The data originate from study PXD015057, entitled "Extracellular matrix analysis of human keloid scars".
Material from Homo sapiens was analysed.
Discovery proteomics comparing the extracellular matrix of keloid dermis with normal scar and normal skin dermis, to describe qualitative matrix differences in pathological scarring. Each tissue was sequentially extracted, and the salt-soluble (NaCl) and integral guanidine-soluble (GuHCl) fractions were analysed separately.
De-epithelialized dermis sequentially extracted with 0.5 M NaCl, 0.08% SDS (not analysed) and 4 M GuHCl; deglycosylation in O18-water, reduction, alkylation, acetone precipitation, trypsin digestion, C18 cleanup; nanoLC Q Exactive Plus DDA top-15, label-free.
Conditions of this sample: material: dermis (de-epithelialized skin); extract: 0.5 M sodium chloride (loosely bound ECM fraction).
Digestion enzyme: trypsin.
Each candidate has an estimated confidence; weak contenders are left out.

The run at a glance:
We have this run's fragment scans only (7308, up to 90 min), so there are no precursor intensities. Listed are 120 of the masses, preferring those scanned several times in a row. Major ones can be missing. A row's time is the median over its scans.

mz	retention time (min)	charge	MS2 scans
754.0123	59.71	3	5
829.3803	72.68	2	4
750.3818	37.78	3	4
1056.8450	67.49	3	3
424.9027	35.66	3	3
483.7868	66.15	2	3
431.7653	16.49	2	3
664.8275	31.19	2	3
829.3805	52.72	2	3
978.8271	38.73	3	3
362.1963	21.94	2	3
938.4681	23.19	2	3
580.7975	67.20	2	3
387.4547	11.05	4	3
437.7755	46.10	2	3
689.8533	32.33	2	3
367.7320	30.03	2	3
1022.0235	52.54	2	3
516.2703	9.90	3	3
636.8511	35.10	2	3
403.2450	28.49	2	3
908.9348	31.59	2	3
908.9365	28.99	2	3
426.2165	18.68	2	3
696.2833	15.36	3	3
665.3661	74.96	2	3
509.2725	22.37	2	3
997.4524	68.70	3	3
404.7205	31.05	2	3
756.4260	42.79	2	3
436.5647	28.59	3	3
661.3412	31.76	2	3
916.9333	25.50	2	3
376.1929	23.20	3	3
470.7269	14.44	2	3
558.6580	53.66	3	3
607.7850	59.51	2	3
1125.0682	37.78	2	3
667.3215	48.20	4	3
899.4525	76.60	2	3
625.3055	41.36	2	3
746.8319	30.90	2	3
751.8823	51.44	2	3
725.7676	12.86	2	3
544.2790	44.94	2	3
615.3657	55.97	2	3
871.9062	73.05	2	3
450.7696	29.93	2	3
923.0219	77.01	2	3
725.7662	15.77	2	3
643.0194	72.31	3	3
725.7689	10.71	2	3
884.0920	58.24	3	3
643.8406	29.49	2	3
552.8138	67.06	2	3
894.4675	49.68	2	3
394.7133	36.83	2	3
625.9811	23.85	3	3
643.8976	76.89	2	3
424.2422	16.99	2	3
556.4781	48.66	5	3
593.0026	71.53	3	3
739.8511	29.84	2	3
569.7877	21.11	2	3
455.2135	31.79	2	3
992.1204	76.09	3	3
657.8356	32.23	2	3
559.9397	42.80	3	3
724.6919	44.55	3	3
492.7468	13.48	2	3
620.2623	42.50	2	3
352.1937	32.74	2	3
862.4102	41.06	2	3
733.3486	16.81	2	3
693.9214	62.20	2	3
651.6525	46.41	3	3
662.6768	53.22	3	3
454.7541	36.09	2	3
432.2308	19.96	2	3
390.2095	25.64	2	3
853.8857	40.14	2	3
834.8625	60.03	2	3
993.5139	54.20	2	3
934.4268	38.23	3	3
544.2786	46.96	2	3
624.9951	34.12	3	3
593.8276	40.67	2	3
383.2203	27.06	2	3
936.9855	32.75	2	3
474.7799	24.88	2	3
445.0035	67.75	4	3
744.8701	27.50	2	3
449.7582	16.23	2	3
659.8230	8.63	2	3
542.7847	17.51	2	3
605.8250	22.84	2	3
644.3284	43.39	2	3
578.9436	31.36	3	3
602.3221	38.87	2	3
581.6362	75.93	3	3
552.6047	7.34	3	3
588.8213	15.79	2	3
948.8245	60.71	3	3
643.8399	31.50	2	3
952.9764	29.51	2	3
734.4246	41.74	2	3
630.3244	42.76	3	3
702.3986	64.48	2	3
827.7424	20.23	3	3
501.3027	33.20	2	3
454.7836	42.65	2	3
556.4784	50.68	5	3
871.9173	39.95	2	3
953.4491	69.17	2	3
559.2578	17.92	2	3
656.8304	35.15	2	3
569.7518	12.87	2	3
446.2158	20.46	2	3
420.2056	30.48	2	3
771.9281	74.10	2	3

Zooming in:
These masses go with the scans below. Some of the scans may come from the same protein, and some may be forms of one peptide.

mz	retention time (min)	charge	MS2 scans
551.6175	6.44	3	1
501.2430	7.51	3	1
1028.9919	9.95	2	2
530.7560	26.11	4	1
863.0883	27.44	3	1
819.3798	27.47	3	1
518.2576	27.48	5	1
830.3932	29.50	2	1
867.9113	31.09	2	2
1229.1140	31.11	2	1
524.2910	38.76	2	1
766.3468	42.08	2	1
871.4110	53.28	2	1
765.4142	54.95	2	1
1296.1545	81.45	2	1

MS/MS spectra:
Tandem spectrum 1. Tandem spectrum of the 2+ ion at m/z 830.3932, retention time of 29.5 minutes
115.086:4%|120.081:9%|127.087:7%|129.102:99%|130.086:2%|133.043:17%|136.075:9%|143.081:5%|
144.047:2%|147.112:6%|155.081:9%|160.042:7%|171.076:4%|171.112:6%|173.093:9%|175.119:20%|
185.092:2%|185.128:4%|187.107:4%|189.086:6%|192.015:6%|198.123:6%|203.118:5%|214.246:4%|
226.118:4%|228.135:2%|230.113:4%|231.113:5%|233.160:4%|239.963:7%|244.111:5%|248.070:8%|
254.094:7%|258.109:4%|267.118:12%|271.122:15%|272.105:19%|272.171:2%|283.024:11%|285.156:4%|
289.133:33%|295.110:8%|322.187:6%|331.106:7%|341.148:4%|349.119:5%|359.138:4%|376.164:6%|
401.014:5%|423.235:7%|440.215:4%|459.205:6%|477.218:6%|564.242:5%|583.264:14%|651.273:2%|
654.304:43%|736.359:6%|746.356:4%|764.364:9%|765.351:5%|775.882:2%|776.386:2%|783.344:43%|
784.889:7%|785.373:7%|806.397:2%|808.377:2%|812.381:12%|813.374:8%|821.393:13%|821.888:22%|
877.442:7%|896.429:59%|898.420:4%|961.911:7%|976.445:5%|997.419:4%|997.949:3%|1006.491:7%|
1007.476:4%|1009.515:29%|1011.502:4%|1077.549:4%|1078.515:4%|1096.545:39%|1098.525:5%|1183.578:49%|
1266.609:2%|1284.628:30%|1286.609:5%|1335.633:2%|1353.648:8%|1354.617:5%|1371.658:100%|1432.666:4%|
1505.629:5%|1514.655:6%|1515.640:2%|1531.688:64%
Top hit: KC(+57.02)STSSLLEAC(+57.02)TFR
Conf.: 0.99
Source protein: Serotransferrin (TF, P02787)
Annotated peaks: 1371.66: y12, 1531.69: y13, 896.43: y7, 1183.58: y10, 783.34: y6, 654.30: y5, 1096.55: y9, 289.13: b2, 1284.63: y11, 1009.52: y8, 821.89: prec-NH3++, 175.12: y1, 272.11: b2-NH3, 133.04: imm(C(cam)), 271.12: b2-H2O, 583.26: y4, 821.39: prec-H2O++, 120.08: imm(F), 764.36: b7, 248.07: int(C(+57.02)S), 1353.65: y12-H2O, 331.11: int(C(+57.02)ST-H2O), 877.44: b8, 1006.49: b9, 423.24: y3, 376.16: b3, 189.09: int(ST), 459.21: b4-H2O, 1514.66: y13-NH3, 322.19: y2, 477.22: b4, 349.12: int(C(+57.02)ST), 1354.62: y12-NH3, 564.24: b5, 359.14: b3-NH3, 746.36: b7-H2O, 171.08: int(ST-H2O), 651.27: b6, 1266.61: y11-H2O

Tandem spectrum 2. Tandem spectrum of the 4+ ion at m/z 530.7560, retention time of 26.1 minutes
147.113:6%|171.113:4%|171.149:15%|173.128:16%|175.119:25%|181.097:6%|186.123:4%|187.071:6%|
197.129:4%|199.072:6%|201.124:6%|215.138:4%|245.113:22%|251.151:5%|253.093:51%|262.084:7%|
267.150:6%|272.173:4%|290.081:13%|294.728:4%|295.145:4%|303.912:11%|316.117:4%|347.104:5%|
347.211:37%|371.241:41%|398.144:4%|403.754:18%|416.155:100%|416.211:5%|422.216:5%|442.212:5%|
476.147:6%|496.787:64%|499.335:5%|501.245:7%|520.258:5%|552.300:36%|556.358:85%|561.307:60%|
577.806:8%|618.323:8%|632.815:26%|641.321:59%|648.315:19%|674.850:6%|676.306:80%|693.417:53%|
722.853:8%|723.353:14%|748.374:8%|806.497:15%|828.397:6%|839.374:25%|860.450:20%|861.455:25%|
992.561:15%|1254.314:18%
Top hit: DHYIFYC(+57.02)EGELHGKPVR
Conf.: 0.99
Source protein: Lipocalin-1 (LCN1, P31025)
Annotated peaks: 416.16: b3, 556.36: y5, 676.31: b5, 496.79: y9++, 561.31: y10++, 641.32: y11++, 693.42: y6, 253.09: b2, 371.24: y3, 347.21: y6++, 552.30: y10-H2O++, 632.82: y11-NH3++, 839.37: b6, 175.12: y1, 648.32: a5, 403.75: y7++, 806.50: y7, 992.56: y9, 723.35: y12++ isotope, 290.08: int(C(+57.02)E), 722.85: y12++, 262.08: int(C(+57.02)E-CO), 476.15: int(C(+57.02)EGE), 187.07: int(EG), 347.10: int(C(+57.02)EG), 499.34: y4, 251.15: int(LH), 186.12: y3++, 316.12: int(EGE), 197.13: int(PV), 398.14: b3-H2O

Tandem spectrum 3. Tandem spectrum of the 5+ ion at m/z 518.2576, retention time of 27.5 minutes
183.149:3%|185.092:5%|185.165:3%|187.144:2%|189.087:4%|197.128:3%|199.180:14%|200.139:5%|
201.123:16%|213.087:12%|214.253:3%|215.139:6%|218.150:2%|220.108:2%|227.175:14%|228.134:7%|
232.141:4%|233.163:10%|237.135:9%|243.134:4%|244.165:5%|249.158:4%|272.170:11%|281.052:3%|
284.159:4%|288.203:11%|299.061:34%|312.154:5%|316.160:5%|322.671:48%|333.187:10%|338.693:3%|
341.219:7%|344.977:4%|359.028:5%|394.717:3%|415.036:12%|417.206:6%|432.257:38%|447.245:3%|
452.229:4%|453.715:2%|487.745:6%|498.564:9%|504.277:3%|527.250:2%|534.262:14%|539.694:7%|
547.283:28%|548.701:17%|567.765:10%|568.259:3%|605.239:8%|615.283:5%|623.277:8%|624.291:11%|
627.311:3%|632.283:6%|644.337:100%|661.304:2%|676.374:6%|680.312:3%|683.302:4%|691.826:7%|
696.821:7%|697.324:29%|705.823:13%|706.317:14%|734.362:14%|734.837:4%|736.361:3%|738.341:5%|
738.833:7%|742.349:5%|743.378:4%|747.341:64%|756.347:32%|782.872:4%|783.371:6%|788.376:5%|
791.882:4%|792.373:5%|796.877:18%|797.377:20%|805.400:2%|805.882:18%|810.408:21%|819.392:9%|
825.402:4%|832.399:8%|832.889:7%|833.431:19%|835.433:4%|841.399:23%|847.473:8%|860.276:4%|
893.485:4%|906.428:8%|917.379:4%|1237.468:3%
Top hit: KTHIQDNHDGTYTVAYVPDVTGR
Conf.: 0.99
Source protein: Filamin-A (FLNA, P21333)
Annotated peaks: 644.34: y6, 747.34: b13-H2O++, 322.67: y6++, 432.26: y4, 756.35: b13++, 547.28: y5, 841.40: b15++, 797.38: b14-H2O++ isotope, 805.88: b14++, 796.88: b14-H2O++, 201.12: int(TV), 705.82: b12++, 213.09: int(PD), 624.29: b11++, 333.19: y3, 832.40: b15-H2O++, 832.89: b15-NH3++, 696.82: b12-H2O++, 487.75: b8++, 615.28: b11-H2O++, 185.09: int(PD-CO), 316.16: y3-NH3, 312.15: int(VPD), 232.14: y2, 197.13: int(VP), 627.31: y6-NH3

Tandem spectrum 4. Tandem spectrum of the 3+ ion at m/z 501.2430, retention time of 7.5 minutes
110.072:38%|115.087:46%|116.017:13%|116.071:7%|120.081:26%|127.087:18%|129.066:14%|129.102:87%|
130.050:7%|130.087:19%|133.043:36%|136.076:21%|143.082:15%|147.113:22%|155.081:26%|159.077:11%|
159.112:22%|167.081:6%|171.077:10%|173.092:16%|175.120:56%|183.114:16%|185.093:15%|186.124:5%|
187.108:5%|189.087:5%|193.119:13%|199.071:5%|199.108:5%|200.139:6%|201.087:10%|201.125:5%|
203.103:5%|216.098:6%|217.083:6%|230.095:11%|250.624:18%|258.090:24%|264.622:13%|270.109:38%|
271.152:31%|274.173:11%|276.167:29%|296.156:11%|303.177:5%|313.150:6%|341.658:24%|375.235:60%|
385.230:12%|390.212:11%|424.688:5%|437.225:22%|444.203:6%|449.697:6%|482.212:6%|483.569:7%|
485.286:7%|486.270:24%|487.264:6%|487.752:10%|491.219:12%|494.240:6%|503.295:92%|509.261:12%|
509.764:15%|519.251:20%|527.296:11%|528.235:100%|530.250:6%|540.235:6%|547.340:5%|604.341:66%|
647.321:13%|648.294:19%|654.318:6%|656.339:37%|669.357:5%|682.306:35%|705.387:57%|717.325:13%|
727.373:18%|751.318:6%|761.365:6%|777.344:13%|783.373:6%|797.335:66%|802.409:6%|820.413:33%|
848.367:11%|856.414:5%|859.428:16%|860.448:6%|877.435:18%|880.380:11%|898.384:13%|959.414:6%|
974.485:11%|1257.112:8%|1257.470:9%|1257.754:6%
Top hit: GGRPC(+57.02)PGDTTQVTR
Conf.: 0.99
Source protein: Hemicentin-1 (HMCN1, Q96RW7)
Annotated peaks: 528.24: b5, 503.30: y4, 797.34: b8, 604.34: y5, 375.24: y3, 705.39: y6, 175.12: y1, 270.11: int(PGD), 133.04: imm(C(cam)), 682.31: b7, 820.41: y7, 271.15: b3, 276.17: y2, 155.08: int(PG), 341.66: b7++, 258.09: int(PC(+57.02)), 486.27: y4-NH3, 877.44: y8, 127.09: int(PG-CO), 183.11: int(VT-H2O), 859.43: y8-H2O, 185.09: int(TT-H2O), 898.38: b9, 264.62: b5++, 491.22: b10-H2O++, 230.10: int(PC(+57.02)-CO), 880.38: b9-H2O, 974.49: y9, 487.75: y9++, 485.29: y4-H2O, 217.08: int(DT), 802.41: y7-H2O, 313.15: b6++, 449.70: b9++, 654.32: a7, 189.09: int(DT-CO), 199.07: int(DT-H2O), 201.13: int(VT), 203.10: int(TT)

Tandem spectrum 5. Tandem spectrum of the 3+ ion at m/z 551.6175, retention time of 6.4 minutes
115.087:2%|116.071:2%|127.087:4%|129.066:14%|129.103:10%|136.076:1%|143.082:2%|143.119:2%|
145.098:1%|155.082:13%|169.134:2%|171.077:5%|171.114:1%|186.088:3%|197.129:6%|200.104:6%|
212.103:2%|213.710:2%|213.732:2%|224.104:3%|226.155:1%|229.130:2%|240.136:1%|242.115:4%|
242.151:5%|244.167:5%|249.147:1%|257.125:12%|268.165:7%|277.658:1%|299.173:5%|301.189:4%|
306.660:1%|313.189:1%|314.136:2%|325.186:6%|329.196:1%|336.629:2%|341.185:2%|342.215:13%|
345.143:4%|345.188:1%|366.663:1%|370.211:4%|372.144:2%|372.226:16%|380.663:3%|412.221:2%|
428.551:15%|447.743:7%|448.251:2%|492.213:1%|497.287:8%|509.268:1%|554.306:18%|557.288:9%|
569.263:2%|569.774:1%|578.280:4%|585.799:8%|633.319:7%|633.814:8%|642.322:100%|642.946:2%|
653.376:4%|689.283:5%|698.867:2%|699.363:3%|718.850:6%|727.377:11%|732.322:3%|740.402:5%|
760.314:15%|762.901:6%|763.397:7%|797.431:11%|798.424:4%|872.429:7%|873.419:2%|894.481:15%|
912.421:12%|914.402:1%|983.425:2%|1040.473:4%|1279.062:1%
Top hit: QQLQMEVKM(+15.99)LSSSK
Conf.: 0.55
Could also be: QQLQM(+15.99)EVKMLSSSK (prob. 0.30)
The fragments leave the site open.
Source protein: Ski-like protein (SKIL, P12757)
Annotated peaks for the leading candidate: 642.32: y11++, 428.55: y11+++, 342.22: a3, 257.13: b2, 129.10: y1-H2O, 633.81: y11-NH3++, 633.32: y11-H2O++, 763.40: y13++ isotope, 762.90: y13++, 370.21: b3, 229.13: a2, 448.25: y8++, 698.87: y12++, 569.77: y10-NH3++

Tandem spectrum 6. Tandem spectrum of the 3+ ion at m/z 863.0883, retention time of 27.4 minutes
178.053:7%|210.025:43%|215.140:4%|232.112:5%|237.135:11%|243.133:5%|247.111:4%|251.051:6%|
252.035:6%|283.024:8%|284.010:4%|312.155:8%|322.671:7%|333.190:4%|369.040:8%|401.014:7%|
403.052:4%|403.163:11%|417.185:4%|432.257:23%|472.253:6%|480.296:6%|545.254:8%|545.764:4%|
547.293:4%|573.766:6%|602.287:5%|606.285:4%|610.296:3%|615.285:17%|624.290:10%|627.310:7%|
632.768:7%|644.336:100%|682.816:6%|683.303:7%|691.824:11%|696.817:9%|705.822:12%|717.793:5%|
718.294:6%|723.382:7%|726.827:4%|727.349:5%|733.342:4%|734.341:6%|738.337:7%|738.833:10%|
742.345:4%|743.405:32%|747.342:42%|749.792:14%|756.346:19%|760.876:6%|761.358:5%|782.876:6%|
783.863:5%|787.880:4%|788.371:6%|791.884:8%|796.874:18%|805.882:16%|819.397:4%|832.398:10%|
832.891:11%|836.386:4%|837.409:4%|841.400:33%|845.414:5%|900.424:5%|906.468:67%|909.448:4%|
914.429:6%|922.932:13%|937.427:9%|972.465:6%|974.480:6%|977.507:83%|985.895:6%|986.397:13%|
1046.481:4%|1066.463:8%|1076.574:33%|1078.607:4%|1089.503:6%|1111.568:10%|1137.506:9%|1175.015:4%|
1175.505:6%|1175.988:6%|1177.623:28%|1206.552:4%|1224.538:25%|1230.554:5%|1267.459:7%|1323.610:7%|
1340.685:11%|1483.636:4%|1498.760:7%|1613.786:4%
The same neutral mass as scan 3, at another charge and at about the same time. Recurring here: that scan's b12++, b13++, b14++, b15++, y3, y4, y6 and y6++.
Top hit: KTHIQDNHDGTYTVAYVPDVTGR
Conf.: 0.99
Source protein: Filamin-A (FLNA, P21333)
Annotated peaks: 644.34: y6, 977.51: y9, 906.47: y8, 747.34: b13-H2O++, 1076.57: y10, 841.40: b15++, 743.41: y7, 1177.62: y11, 432.26: y4, 756.35: b13++, 796.87: b14-H2O++, 615.29: b11-H2O++, 805.88: b14++, 922.93: b16++, 705.82: b12++, 1340.69: y12, 832.89: b15-NH3++, 624.29: b11++, 832.40: b15-H2O++, 696.82: b12-H2O++, 545.25: b9++, 312.16: int(VPD), 723.38: b6, 627.31: y6-NH3, 322.67: y6++, 1498.76: y14, 972.47: b17++, 1089.50: b9, 914.43: b16-NH3++, 974.48: b8, 573.77: b10++, 480.30: b4, 1230.55: b11-NH3, 333.19: y3, 1613.79: y15

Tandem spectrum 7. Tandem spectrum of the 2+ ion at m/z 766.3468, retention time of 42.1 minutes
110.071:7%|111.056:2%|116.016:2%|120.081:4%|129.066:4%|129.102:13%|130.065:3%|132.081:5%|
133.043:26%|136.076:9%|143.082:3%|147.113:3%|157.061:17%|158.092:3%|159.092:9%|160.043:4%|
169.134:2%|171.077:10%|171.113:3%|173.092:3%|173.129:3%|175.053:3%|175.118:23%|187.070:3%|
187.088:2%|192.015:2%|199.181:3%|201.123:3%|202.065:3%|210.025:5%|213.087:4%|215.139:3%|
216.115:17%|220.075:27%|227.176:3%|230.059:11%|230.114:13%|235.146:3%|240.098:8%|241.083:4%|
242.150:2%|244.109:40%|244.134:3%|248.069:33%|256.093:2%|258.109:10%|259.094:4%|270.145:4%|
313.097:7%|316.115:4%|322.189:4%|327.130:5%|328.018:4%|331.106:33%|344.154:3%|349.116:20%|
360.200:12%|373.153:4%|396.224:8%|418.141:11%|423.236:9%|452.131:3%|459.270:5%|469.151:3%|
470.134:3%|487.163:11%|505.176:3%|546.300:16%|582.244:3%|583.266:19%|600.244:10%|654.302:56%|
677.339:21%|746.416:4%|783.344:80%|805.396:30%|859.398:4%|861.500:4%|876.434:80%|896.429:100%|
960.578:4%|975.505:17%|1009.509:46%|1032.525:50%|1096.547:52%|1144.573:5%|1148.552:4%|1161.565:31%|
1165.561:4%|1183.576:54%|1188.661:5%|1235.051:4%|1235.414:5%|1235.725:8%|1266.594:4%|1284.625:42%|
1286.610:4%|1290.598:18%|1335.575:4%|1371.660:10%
Relative to scan 1, the neutral mass is about 128.09 Da lighter. The peaks in common include that scan's y5, y6, y7, y8, y9, y10, y11 and y12. Moved by the same mass: that scan's b3 to 248.07 (b2 here), b4 to 349.12 (b3 here).
Top hit: C(+57.02)STSSLLEAC(+57.02)TFR
Conf.: 0.99
Source protein: Serotransferrin (TF, P02787)
Annotated peaks: 896.43: y7, 783.34: y6, 654.30: y5, 1183.58: y10, 1096.55: y9, 1009.51: y8, 1284.63: y11, 331.11: b3-H2O, 248.07: b2, 220.08: a2, 133.04: a1, 175.12: y1, 349.12: b3, 583.27: y4, 230.06: b2-H2O, 418.14: b4-H2O, 1371.66: y12, 423.24: y3, 1165.56: y10-H2O, 120.08: imm(F), 322.19: y2, 199.18: int(LL-CO), 201.12: int(SL), 505.18: b5-H2O, 158.09: y1-NH3, 173.13: int(SL-CO), 227.18: int(LL)
Looks chimeric with: TQNPMVTGTSVLGVK (2+, m/z 766.41): 147.11: y1, 230.11: b2, 344.15: b3, 861.50: y9, 960.58: y10, 1188.66: y12

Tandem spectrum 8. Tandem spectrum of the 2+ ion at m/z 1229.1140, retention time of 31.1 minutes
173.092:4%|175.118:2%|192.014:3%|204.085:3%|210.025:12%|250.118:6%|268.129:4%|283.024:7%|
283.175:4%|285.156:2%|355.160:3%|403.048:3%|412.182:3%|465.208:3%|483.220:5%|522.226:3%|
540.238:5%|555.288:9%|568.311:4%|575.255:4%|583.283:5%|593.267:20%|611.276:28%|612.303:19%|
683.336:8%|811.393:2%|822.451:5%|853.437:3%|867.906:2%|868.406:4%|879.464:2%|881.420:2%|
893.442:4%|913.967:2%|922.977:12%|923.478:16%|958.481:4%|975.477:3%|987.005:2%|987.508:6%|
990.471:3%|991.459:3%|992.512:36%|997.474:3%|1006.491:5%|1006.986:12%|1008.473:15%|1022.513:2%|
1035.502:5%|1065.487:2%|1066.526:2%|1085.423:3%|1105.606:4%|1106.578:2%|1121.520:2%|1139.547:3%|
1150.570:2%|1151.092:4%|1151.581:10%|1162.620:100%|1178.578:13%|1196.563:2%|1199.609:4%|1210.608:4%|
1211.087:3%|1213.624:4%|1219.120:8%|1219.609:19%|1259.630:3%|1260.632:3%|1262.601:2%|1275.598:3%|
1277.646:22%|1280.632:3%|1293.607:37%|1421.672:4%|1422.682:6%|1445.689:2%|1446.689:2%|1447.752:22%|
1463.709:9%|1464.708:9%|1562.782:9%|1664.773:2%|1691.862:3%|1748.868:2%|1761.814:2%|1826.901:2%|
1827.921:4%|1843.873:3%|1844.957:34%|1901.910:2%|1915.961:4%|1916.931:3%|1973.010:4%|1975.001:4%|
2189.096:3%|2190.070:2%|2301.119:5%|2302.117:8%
Top hit: unknown

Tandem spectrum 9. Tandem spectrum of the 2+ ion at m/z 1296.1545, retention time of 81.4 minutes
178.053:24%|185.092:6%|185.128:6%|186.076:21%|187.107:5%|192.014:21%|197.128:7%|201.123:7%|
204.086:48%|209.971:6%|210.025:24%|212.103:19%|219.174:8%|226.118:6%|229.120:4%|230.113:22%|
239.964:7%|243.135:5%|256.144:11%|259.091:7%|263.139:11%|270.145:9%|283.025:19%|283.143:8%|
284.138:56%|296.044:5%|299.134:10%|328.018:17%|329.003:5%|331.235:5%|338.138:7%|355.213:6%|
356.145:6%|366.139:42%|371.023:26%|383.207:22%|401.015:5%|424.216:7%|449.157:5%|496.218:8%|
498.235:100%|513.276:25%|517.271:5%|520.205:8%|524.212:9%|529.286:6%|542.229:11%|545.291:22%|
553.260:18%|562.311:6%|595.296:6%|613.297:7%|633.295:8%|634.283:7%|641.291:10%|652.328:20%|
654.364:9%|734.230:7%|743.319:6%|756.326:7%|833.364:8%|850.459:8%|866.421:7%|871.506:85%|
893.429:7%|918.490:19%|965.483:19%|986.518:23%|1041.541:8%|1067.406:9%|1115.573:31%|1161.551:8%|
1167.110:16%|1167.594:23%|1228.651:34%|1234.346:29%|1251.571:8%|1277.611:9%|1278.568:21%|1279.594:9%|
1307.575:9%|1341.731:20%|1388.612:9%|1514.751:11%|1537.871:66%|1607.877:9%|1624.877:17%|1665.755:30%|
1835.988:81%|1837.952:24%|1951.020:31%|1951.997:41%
Top hit: EEPWVDPNSPVLLEDPVLC(+57.02)ALAK
Conf.: 0.99
Source protein: Aldo-keto reductase family 1 member C2 (AKR1C2, P52895) (or a close relative)
Annotated peaks: 498.24: int(PWVD), 871.51: y8, 1835.99: y17, 1537.87: y14, 1228.65: y11, 1951.02: y18, 1115.57: y10, 986.52: y9, 383.21: int(PWV), 1341.73: y12, 918.49: y17++, 1624.88: y15, 1167.11: y21++, 542.23: b4, 299.13: int(PNS), 641.29: b5, 1607.88: y15-NH3, 524.21: b4-H2O, 654.36: int(PVLC(+57.02)AL), 259.09: b2, 613.30: a5, 201.12: y2-NH3, 756.33: b6, 338.14: b3-H2O, 562.31: y5, 356.15: b3, 331.24: y3

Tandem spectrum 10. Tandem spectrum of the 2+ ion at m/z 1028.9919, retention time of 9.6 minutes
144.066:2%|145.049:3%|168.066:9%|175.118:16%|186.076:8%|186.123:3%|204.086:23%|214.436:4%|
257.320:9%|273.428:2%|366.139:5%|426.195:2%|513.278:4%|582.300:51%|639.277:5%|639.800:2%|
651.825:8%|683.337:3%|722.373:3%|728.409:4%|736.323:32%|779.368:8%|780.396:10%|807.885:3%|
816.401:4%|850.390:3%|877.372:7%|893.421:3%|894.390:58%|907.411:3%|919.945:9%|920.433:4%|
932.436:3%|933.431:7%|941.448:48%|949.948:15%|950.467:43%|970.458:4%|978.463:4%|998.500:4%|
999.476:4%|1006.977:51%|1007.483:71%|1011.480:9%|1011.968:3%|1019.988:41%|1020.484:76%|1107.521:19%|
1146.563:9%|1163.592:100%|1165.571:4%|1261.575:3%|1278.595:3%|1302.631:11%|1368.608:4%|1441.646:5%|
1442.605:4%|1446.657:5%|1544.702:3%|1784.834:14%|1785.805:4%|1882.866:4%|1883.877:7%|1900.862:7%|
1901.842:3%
Top hit: unidentified

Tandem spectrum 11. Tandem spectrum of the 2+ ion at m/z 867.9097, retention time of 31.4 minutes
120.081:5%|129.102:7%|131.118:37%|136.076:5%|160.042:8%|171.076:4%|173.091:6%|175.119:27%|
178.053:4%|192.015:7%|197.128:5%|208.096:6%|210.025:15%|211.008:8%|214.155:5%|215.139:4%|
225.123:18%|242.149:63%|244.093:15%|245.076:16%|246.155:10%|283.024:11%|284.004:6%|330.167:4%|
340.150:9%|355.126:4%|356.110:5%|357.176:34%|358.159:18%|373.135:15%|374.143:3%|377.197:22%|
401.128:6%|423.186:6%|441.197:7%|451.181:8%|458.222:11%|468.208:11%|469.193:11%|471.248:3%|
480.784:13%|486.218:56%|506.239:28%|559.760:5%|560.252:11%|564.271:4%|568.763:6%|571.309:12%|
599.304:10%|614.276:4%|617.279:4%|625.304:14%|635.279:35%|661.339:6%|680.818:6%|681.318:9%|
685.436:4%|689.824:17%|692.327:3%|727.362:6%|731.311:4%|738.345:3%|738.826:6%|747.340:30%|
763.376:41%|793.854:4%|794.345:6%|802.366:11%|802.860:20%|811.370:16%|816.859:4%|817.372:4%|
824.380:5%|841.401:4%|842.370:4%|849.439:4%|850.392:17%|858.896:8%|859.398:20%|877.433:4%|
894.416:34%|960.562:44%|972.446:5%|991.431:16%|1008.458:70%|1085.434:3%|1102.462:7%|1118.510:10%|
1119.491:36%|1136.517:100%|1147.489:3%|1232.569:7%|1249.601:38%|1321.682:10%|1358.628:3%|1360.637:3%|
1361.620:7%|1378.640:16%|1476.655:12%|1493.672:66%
Top hit: LQDEIQNMKEEMAR
Conf.: 0.99
Source protein: Vimentin (VIM, P08670)
Annotated peaks: 1136.52: y9, 1008.46: y8, 1493.67: y12, 242.15: b2, 486.22: b4, 763.38: y6, 1249.60: y10, 1119.49: y9-NH3, 635.28: y5, 894.42: y7, 357.18: b3, 747.34: y12++, 506.24: y4, 175.12: y1, 377.20: y3, 802.86: y13-NH3++, 859.40: prec-NH3++, 225.12: b2-NH3, 358.16: int(DEI), 689.82: y11++, 245.08: int(DE), 1378.64: y11, 991.43: y8-NH3, 811.37: y13++, 373.14: int(QDE), 244.09: int(QD), 625.30: y10++, 1476.66: y12-NH3, 571.31: a5, 560.25: y9-NH3++, 468.21: b4-H2O, 458.22: a4, 469.19: b4-NH3, 802.37: y13-H2O++, 246.16: y2, 1118.51: y9-H2O, 599.30: b5, 340.15: b3-NH3, 681.32: y11-NH3++, 1232.57: y10-NH3, 1361.62: y11-NH3, 568.76: y9++, 680.82: y11-H2O++, 738.83: y12-NH3++, 727.36: b6, 559.76: y9-H2O++, 214.16: a2, 824.38: b7-NH3, 972.45: b8, 355.13: int(QDE-H2O), 841.40: b7, 1360.64: y11-H2O, 1358.63: b11

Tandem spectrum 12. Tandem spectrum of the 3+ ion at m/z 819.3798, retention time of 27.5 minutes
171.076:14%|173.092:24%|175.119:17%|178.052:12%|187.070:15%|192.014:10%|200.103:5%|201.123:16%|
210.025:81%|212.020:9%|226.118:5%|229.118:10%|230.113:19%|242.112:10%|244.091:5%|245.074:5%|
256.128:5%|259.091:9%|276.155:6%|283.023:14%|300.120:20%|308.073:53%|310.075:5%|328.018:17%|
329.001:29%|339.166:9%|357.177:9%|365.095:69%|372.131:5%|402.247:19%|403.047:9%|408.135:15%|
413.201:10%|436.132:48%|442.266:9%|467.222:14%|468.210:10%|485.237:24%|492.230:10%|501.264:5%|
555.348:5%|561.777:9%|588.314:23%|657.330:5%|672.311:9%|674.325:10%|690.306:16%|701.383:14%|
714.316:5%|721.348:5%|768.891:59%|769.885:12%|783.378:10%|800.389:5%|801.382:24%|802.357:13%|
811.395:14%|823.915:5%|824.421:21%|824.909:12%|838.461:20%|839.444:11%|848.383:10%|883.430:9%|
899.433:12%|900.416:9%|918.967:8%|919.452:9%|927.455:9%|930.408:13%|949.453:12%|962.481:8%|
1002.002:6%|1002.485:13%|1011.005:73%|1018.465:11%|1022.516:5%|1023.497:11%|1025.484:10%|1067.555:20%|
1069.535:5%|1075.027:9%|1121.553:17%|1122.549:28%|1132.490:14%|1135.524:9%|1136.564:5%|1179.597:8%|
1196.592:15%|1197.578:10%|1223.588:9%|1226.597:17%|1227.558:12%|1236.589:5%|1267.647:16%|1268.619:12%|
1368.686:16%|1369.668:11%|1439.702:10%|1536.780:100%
Top hit: M(+15.99)C(+57.02)GAPSATQPATAETQHIADQVR
Conf.: 0.99
Source protein: Cystatin-B (CSTB, P04080)
Annotated peaks: 1536.78: y14, 1011.01: y19++, 365.10: b3, 768.89: y14++, 308.07: b2, 436.13: b4, 485.24: int(PSATQ), 173.09: int(AT), 588.31: y5, 824.42: y15-NH3++, 838.46: y7, 1067.56: y9, 402.25: y3, 230.11: int(TQ), 175.12: y1, 1368.69: y12, 1267.65: y11, 187.07: int(AD), 408.14: a4, 1196.59: y10, 701.38: y6, 1132.49: b22-H2O++, 1002.49: y19-NH3++, 1439.70: y13, 1075.03: y21++, 883.43: y16++, 357.18: int(PSAT), 918.97: y17++, 962.48: y18++, 1179.60: y10-NH3, 1002.00: y19-H2O++, 244.09: int(DQ), 372.13: b4-CH4SO, 823.92: y15-H2O++, 226.12: int(QP), 256.13: int(APS)

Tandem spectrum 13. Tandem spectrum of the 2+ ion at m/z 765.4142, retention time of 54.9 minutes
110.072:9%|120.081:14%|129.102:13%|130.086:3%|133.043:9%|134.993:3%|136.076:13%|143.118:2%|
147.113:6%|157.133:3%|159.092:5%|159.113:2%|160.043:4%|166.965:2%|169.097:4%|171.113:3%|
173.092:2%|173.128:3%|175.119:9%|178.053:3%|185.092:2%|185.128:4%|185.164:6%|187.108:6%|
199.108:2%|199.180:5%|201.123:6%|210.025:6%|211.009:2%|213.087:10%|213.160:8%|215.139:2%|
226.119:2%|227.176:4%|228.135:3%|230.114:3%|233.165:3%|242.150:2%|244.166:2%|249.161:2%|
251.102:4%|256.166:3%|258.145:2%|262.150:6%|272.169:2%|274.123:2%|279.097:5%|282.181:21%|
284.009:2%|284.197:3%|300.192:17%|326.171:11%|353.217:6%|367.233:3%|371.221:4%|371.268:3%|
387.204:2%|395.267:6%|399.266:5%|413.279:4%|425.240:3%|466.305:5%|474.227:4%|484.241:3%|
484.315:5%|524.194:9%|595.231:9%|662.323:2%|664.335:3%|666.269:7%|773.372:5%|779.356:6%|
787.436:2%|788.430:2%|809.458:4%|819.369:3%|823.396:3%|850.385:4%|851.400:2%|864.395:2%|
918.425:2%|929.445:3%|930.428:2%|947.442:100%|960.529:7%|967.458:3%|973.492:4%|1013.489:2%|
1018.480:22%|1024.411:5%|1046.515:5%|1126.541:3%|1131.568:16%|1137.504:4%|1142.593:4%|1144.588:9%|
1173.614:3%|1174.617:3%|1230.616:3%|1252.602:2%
Top hit: VSLVLAPALAAC(+57.02)GC(+57.02)K
Conf.: 0.99
Source protein: Thymidine phosphorylase (TYMP, P19971)
Annotated peaks: 947.44: y9, 1018.48: y10, 282.18: b3-H2O, 300.19: b3, 1131.57: y11, 129.10: y1-H2O, 595.23: y5, 133.04: imm(C(cam)), 524.19: y4, 213.16: int(LV), 666.27: y6, 147.11: y1, 201.12: int(SL), 185.16: int(LV-CO), 779.36: y7, 353.22: int(LAPA), 187.11: b2, 399.27: b4, 185.13: int(LA), 474.23: y9++, 850.39: y8, 169.10: b2-H2O, 284.20: int(VLA), 371.27: a4, 130.09: y1-NH3, 173.13: int(SL-CO), 1230.62: y12, 256.17: int(ALA), 157.13: int(LA-CO), 930.43: y9-NH3, 159.11: a2

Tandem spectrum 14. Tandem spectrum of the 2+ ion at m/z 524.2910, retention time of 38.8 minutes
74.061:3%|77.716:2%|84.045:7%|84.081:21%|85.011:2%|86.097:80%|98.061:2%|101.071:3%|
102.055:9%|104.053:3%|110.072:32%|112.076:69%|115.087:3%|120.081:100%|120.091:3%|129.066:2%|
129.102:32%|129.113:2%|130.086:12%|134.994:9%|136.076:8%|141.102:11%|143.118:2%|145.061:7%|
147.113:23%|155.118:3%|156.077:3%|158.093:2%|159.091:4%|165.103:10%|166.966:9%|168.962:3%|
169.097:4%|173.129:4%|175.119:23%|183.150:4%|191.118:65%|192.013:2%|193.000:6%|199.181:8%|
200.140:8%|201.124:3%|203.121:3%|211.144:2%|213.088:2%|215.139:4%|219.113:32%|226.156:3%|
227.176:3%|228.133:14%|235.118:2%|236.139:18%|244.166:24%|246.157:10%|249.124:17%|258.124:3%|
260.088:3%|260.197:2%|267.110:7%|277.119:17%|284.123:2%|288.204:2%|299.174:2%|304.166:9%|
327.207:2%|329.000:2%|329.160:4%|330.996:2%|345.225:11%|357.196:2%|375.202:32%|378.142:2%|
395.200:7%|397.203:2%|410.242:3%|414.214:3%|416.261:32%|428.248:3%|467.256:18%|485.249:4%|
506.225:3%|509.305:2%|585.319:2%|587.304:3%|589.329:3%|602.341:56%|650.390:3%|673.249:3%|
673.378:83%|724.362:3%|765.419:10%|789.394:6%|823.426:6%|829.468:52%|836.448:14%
Top hit: AFRWAAGLR
Conf.: 0.85
Source protein: Zinc finger protein 142 (ZNF142, P52746)
Annotated peaks: 120.08: imm(F), 673.38: y6, 86.10: imm(L/I), 191.12: a2, 416.26: y4, 219.11: b2, 175.12: y1, 345.23: y3, 329.16: int(WAA), 159.09: imm(W), 101.07: int(AG-CO), 258.12: int(WA), 129.11: imm(R), 129.07: int(AG), 288.20: y2, 158.09: y1-NH3

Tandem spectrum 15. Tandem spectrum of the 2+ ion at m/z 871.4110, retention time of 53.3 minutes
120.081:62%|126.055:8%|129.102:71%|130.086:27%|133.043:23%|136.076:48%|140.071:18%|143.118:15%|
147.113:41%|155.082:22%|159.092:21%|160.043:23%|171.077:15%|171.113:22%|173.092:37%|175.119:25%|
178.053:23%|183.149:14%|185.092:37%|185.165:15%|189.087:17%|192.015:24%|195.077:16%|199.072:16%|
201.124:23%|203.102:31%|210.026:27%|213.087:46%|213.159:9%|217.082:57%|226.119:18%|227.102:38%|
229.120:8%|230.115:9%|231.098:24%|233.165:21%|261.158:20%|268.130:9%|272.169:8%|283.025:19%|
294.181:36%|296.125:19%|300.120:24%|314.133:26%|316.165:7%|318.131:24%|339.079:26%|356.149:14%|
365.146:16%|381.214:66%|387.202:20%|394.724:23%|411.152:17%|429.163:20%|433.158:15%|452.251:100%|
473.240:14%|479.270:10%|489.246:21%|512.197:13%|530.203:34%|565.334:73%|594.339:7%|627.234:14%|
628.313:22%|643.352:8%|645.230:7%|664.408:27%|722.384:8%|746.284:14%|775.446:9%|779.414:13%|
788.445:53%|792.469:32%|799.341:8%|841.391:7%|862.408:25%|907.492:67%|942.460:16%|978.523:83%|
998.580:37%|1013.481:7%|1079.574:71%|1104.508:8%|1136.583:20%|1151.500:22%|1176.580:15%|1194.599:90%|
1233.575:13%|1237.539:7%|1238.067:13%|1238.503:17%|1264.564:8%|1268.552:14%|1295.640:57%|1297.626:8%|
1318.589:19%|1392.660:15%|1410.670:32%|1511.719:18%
Top hit: ETTDTDTADQVIASFK
Conf.: 0.99
Source protein: Alpha-actinin-4 (ACTN4, O43707)
Annotated peaks: 452.25: y4, 1194.60: y11, 978.52: y9, 565.33: y5, 1079.57: y10, 129.10: y1-H2O, 907.49: y8, 381.21: y3, 120.08: imm(F), 1295.64: y12, 217.08: int(TD), 213.09: b2-H2O, 147.11: y1, 173.09: int(TA), 294.18: y2, 530.20: b5-H2O, 792.47: y7, 1410.67: y13, 203.10: a2, 130.09: y1-NH3, 664.41: y6, 314.13: b3-H2O, 862.41: prec-H2O++, 318.13: int(TTD), 300.12: int(TTD-H2O), 231.10: b2, 155.08: int(TA-H2O), 429.16: b4-H2O, 1511.72: y14, 189.09: int(TD-CO), 199.07: int(TD-H2O), 1176.58: y11-H2O, 1392.66: y13-H2O, 433.16: int(TDTD), 185.17: int(VI-CO), 746.28: b7-H2O, 213.16: int(VI), 645.23: b6-H2O

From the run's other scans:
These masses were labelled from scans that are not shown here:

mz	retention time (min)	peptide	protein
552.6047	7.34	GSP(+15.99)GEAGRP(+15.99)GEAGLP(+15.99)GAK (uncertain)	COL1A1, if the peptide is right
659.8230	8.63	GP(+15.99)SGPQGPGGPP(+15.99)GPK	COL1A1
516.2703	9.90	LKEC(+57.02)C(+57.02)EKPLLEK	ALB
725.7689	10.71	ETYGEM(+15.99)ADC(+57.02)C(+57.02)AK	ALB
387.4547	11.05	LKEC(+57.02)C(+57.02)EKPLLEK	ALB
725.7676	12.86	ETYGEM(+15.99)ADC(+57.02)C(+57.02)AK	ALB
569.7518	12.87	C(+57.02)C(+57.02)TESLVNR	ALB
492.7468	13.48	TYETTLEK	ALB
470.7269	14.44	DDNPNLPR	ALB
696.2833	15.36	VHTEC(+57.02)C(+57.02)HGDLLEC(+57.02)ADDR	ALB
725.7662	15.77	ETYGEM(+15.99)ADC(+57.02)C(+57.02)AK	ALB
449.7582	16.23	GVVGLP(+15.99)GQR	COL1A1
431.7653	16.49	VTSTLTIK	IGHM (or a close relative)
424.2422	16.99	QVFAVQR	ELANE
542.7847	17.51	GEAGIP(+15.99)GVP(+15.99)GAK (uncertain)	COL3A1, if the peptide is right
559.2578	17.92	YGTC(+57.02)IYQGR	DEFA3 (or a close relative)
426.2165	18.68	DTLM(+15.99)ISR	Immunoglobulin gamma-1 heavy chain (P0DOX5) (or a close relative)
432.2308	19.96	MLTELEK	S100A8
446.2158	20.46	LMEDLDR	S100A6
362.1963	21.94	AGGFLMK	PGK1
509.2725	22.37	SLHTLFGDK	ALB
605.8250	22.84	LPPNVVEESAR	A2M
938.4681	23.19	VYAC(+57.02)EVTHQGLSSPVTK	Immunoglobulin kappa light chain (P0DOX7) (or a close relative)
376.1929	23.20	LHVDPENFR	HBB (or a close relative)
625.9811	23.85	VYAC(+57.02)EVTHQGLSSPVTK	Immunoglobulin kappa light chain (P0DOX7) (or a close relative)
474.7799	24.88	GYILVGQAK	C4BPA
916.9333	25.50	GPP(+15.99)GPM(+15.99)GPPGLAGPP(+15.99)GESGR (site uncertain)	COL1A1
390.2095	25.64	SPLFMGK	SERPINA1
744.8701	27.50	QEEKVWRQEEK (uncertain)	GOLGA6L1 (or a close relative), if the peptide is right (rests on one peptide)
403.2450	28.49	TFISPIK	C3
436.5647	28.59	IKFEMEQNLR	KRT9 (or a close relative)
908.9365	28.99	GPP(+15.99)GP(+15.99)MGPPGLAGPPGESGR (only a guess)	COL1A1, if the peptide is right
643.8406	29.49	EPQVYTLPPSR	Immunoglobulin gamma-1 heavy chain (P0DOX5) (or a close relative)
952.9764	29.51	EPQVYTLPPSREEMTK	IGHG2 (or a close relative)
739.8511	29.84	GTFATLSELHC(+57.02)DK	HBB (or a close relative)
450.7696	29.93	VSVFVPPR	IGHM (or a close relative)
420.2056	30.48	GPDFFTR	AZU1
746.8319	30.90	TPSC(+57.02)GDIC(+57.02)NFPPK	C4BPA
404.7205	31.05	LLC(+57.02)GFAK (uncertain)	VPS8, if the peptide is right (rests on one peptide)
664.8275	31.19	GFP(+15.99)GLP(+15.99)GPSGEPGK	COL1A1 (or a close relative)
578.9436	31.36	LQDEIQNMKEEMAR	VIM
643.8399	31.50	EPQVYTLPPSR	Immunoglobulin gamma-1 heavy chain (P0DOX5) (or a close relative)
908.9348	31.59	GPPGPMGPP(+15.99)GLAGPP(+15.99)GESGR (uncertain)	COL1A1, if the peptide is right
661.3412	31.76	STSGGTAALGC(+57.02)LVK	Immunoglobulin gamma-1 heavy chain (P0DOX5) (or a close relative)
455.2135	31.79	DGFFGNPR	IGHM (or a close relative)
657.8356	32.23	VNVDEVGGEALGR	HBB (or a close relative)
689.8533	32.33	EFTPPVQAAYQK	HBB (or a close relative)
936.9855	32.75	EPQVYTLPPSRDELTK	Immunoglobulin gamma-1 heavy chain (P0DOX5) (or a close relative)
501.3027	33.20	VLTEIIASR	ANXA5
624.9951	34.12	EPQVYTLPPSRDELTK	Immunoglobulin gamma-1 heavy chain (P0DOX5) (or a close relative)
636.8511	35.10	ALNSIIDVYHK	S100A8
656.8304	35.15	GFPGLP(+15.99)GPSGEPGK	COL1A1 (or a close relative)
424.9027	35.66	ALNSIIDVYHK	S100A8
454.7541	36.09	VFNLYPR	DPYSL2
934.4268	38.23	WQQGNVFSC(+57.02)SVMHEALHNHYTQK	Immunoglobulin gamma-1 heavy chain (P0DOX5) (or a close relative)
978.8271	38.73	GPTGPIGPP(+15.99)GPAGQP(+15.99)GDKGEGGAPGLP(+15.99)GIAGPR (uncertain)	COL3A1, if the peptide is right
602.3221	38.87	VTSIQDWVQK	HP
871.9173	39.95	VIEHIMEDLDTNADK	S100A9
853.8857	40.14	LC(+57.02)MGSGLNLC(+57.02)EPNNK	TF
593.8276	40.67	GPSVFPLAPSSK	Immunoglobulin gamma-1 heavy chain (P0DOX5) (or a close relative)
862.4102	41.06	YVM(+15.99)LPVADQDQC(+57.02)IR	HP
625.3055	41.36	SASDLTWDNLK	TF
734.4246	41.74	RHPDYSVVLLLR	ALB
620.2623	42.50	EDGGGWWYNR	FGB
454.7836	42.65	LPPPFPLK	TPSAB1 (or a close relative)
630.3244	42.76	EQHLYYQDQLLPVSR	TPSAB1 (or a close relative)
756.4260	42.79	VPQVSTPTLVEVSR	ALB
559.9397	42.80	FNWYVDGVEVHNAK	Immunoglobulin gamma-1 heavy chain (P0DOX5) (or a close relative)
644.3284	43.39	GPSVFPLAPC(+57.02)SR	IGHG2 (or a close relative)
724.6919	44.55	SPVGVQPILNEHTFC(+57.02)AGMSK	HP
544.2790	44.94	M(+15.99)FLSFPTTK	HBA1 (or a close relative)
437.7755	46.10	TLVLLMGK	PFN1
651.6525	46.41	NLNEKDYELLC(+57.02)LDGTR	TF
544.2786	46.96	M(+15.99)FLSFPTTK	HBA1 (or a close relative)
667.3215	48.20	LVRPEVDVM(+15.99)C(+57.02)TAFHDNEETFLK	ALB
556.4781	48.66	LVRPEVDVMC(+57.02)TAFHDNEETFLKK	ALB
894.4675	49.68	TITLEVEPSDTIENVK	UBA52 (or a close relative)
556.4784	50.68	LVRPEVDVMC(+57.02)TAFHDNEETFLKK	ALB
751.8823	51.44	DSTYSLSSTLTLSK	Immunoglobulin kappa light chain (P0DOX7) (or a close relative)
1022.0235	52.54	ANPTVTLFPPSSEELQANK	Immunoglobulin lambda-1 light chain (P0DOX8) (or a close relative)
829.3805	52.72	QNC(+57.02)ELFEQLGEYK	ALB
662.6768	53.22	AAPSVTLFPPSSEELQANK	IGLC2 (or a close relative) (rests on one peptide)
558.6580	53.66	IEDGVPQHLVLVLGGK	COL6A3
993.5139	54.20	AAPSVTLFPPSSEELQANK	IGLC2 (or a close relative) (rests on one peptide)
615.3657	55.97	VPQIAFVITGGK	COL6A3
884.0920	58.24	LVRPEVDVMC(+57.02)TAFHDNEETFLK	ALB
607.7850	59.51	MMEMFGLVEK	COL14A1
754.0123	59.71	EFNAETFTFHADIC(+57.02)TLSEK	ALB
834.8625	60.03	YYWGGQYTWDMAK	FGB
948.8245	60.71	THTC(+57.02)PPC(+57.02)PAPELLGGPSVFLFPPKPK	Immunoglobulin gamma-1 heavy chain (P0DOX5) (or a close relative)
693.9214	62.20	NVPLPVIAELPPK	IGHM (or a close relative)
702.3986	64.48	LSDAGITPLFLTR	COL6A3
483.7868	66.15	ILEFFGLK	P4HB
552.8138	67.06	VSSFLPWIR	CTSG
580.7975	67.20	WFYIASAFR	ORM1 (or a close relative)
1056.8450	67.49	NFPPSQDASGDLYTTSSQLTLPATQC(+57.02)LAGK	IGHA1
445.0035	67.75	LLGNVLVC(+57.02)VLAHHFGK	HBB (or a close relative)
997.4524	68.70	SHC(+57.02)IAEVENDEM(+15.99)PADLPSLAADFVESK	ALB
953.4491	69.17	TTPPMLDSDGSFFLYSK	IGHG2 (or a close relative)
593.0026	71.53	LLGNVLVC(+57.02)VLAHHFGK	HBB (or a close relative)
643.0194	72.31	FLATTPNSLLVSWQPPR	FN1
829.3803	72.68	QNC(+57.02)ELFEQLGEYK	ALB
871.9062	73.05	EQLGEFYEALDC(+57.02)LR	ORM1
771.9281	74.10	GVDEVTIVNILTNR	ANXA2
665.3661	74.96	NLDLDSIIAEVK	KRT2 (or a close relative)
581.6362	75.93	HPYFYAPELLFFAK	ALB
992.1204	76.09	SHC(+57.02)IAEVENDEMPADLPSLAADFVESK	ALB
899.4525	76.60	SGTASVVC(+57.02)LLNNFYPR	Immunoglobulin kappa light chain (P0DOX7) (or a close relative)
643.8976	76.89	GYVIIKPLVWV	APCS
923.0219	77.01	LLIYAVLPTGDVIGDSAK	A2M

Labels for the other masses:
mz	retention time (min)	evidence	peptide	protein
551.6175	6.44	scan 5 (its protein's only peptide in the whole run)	QQLQMEVKM(+15.99)LSSSK (site uncertain)	SKIL (rests on one peptide)
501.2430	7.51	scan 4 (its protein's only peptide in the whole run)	GGRPC(+57.02)PGDTTQVTR	HMCN1 (rests on one peptide)
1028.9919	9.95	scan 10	unknown	-
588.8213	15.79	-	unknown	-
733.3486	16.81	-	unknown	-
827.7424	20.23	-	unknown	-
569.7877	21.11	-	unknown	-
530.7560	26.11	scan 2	DHYIFYC(+57.02)EGELHGKPVR	LCN1
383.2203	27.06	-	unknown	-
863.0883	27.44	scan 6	KTHIQDNHDGTYTVAYVPDVTGR	FLNA
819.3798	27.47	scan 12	M(+15.99)C(+57.02)GAPSATQPATAETQHIADQVR	CSTB
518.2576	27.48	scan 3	KTHIQDNHDGTYTVAYVPDVTGR	FLNA
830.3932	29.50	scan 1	KC(+57.02)STSSLLEAC(+57.02)TFR	TF
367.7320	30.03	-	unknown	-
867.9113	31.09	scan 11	LQDEIQNMKEEMAR	VIM
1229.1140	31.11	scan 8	unknown	-
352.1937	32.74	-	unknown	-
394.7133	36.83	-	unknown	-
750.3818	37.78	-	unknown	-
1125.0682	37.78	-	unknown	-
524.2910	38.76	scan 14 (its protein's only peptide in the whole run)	AFRWAAGLR	ZNF142 (rests on one peptide)
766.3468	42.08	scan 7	C(+57.02)STSSLLEAC(+57.02)TFR	TF
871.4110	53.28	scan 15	ETTDTDTADQVIASFK	ACTN4
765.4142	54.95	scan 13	VSLVLAPALAAC(+57.02)GC(+57.02)K	TYMP
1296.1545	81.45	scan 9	EEPWVDPNSPVLLEDPVLC(+57.02)ALAK	AKR1C2 (or a close relative)

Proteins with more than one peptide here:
- Scans 1 and 7: 2 peptides of Serotransferrin (TF, P02787). These scans cover residues 683-696 of its 698 residues.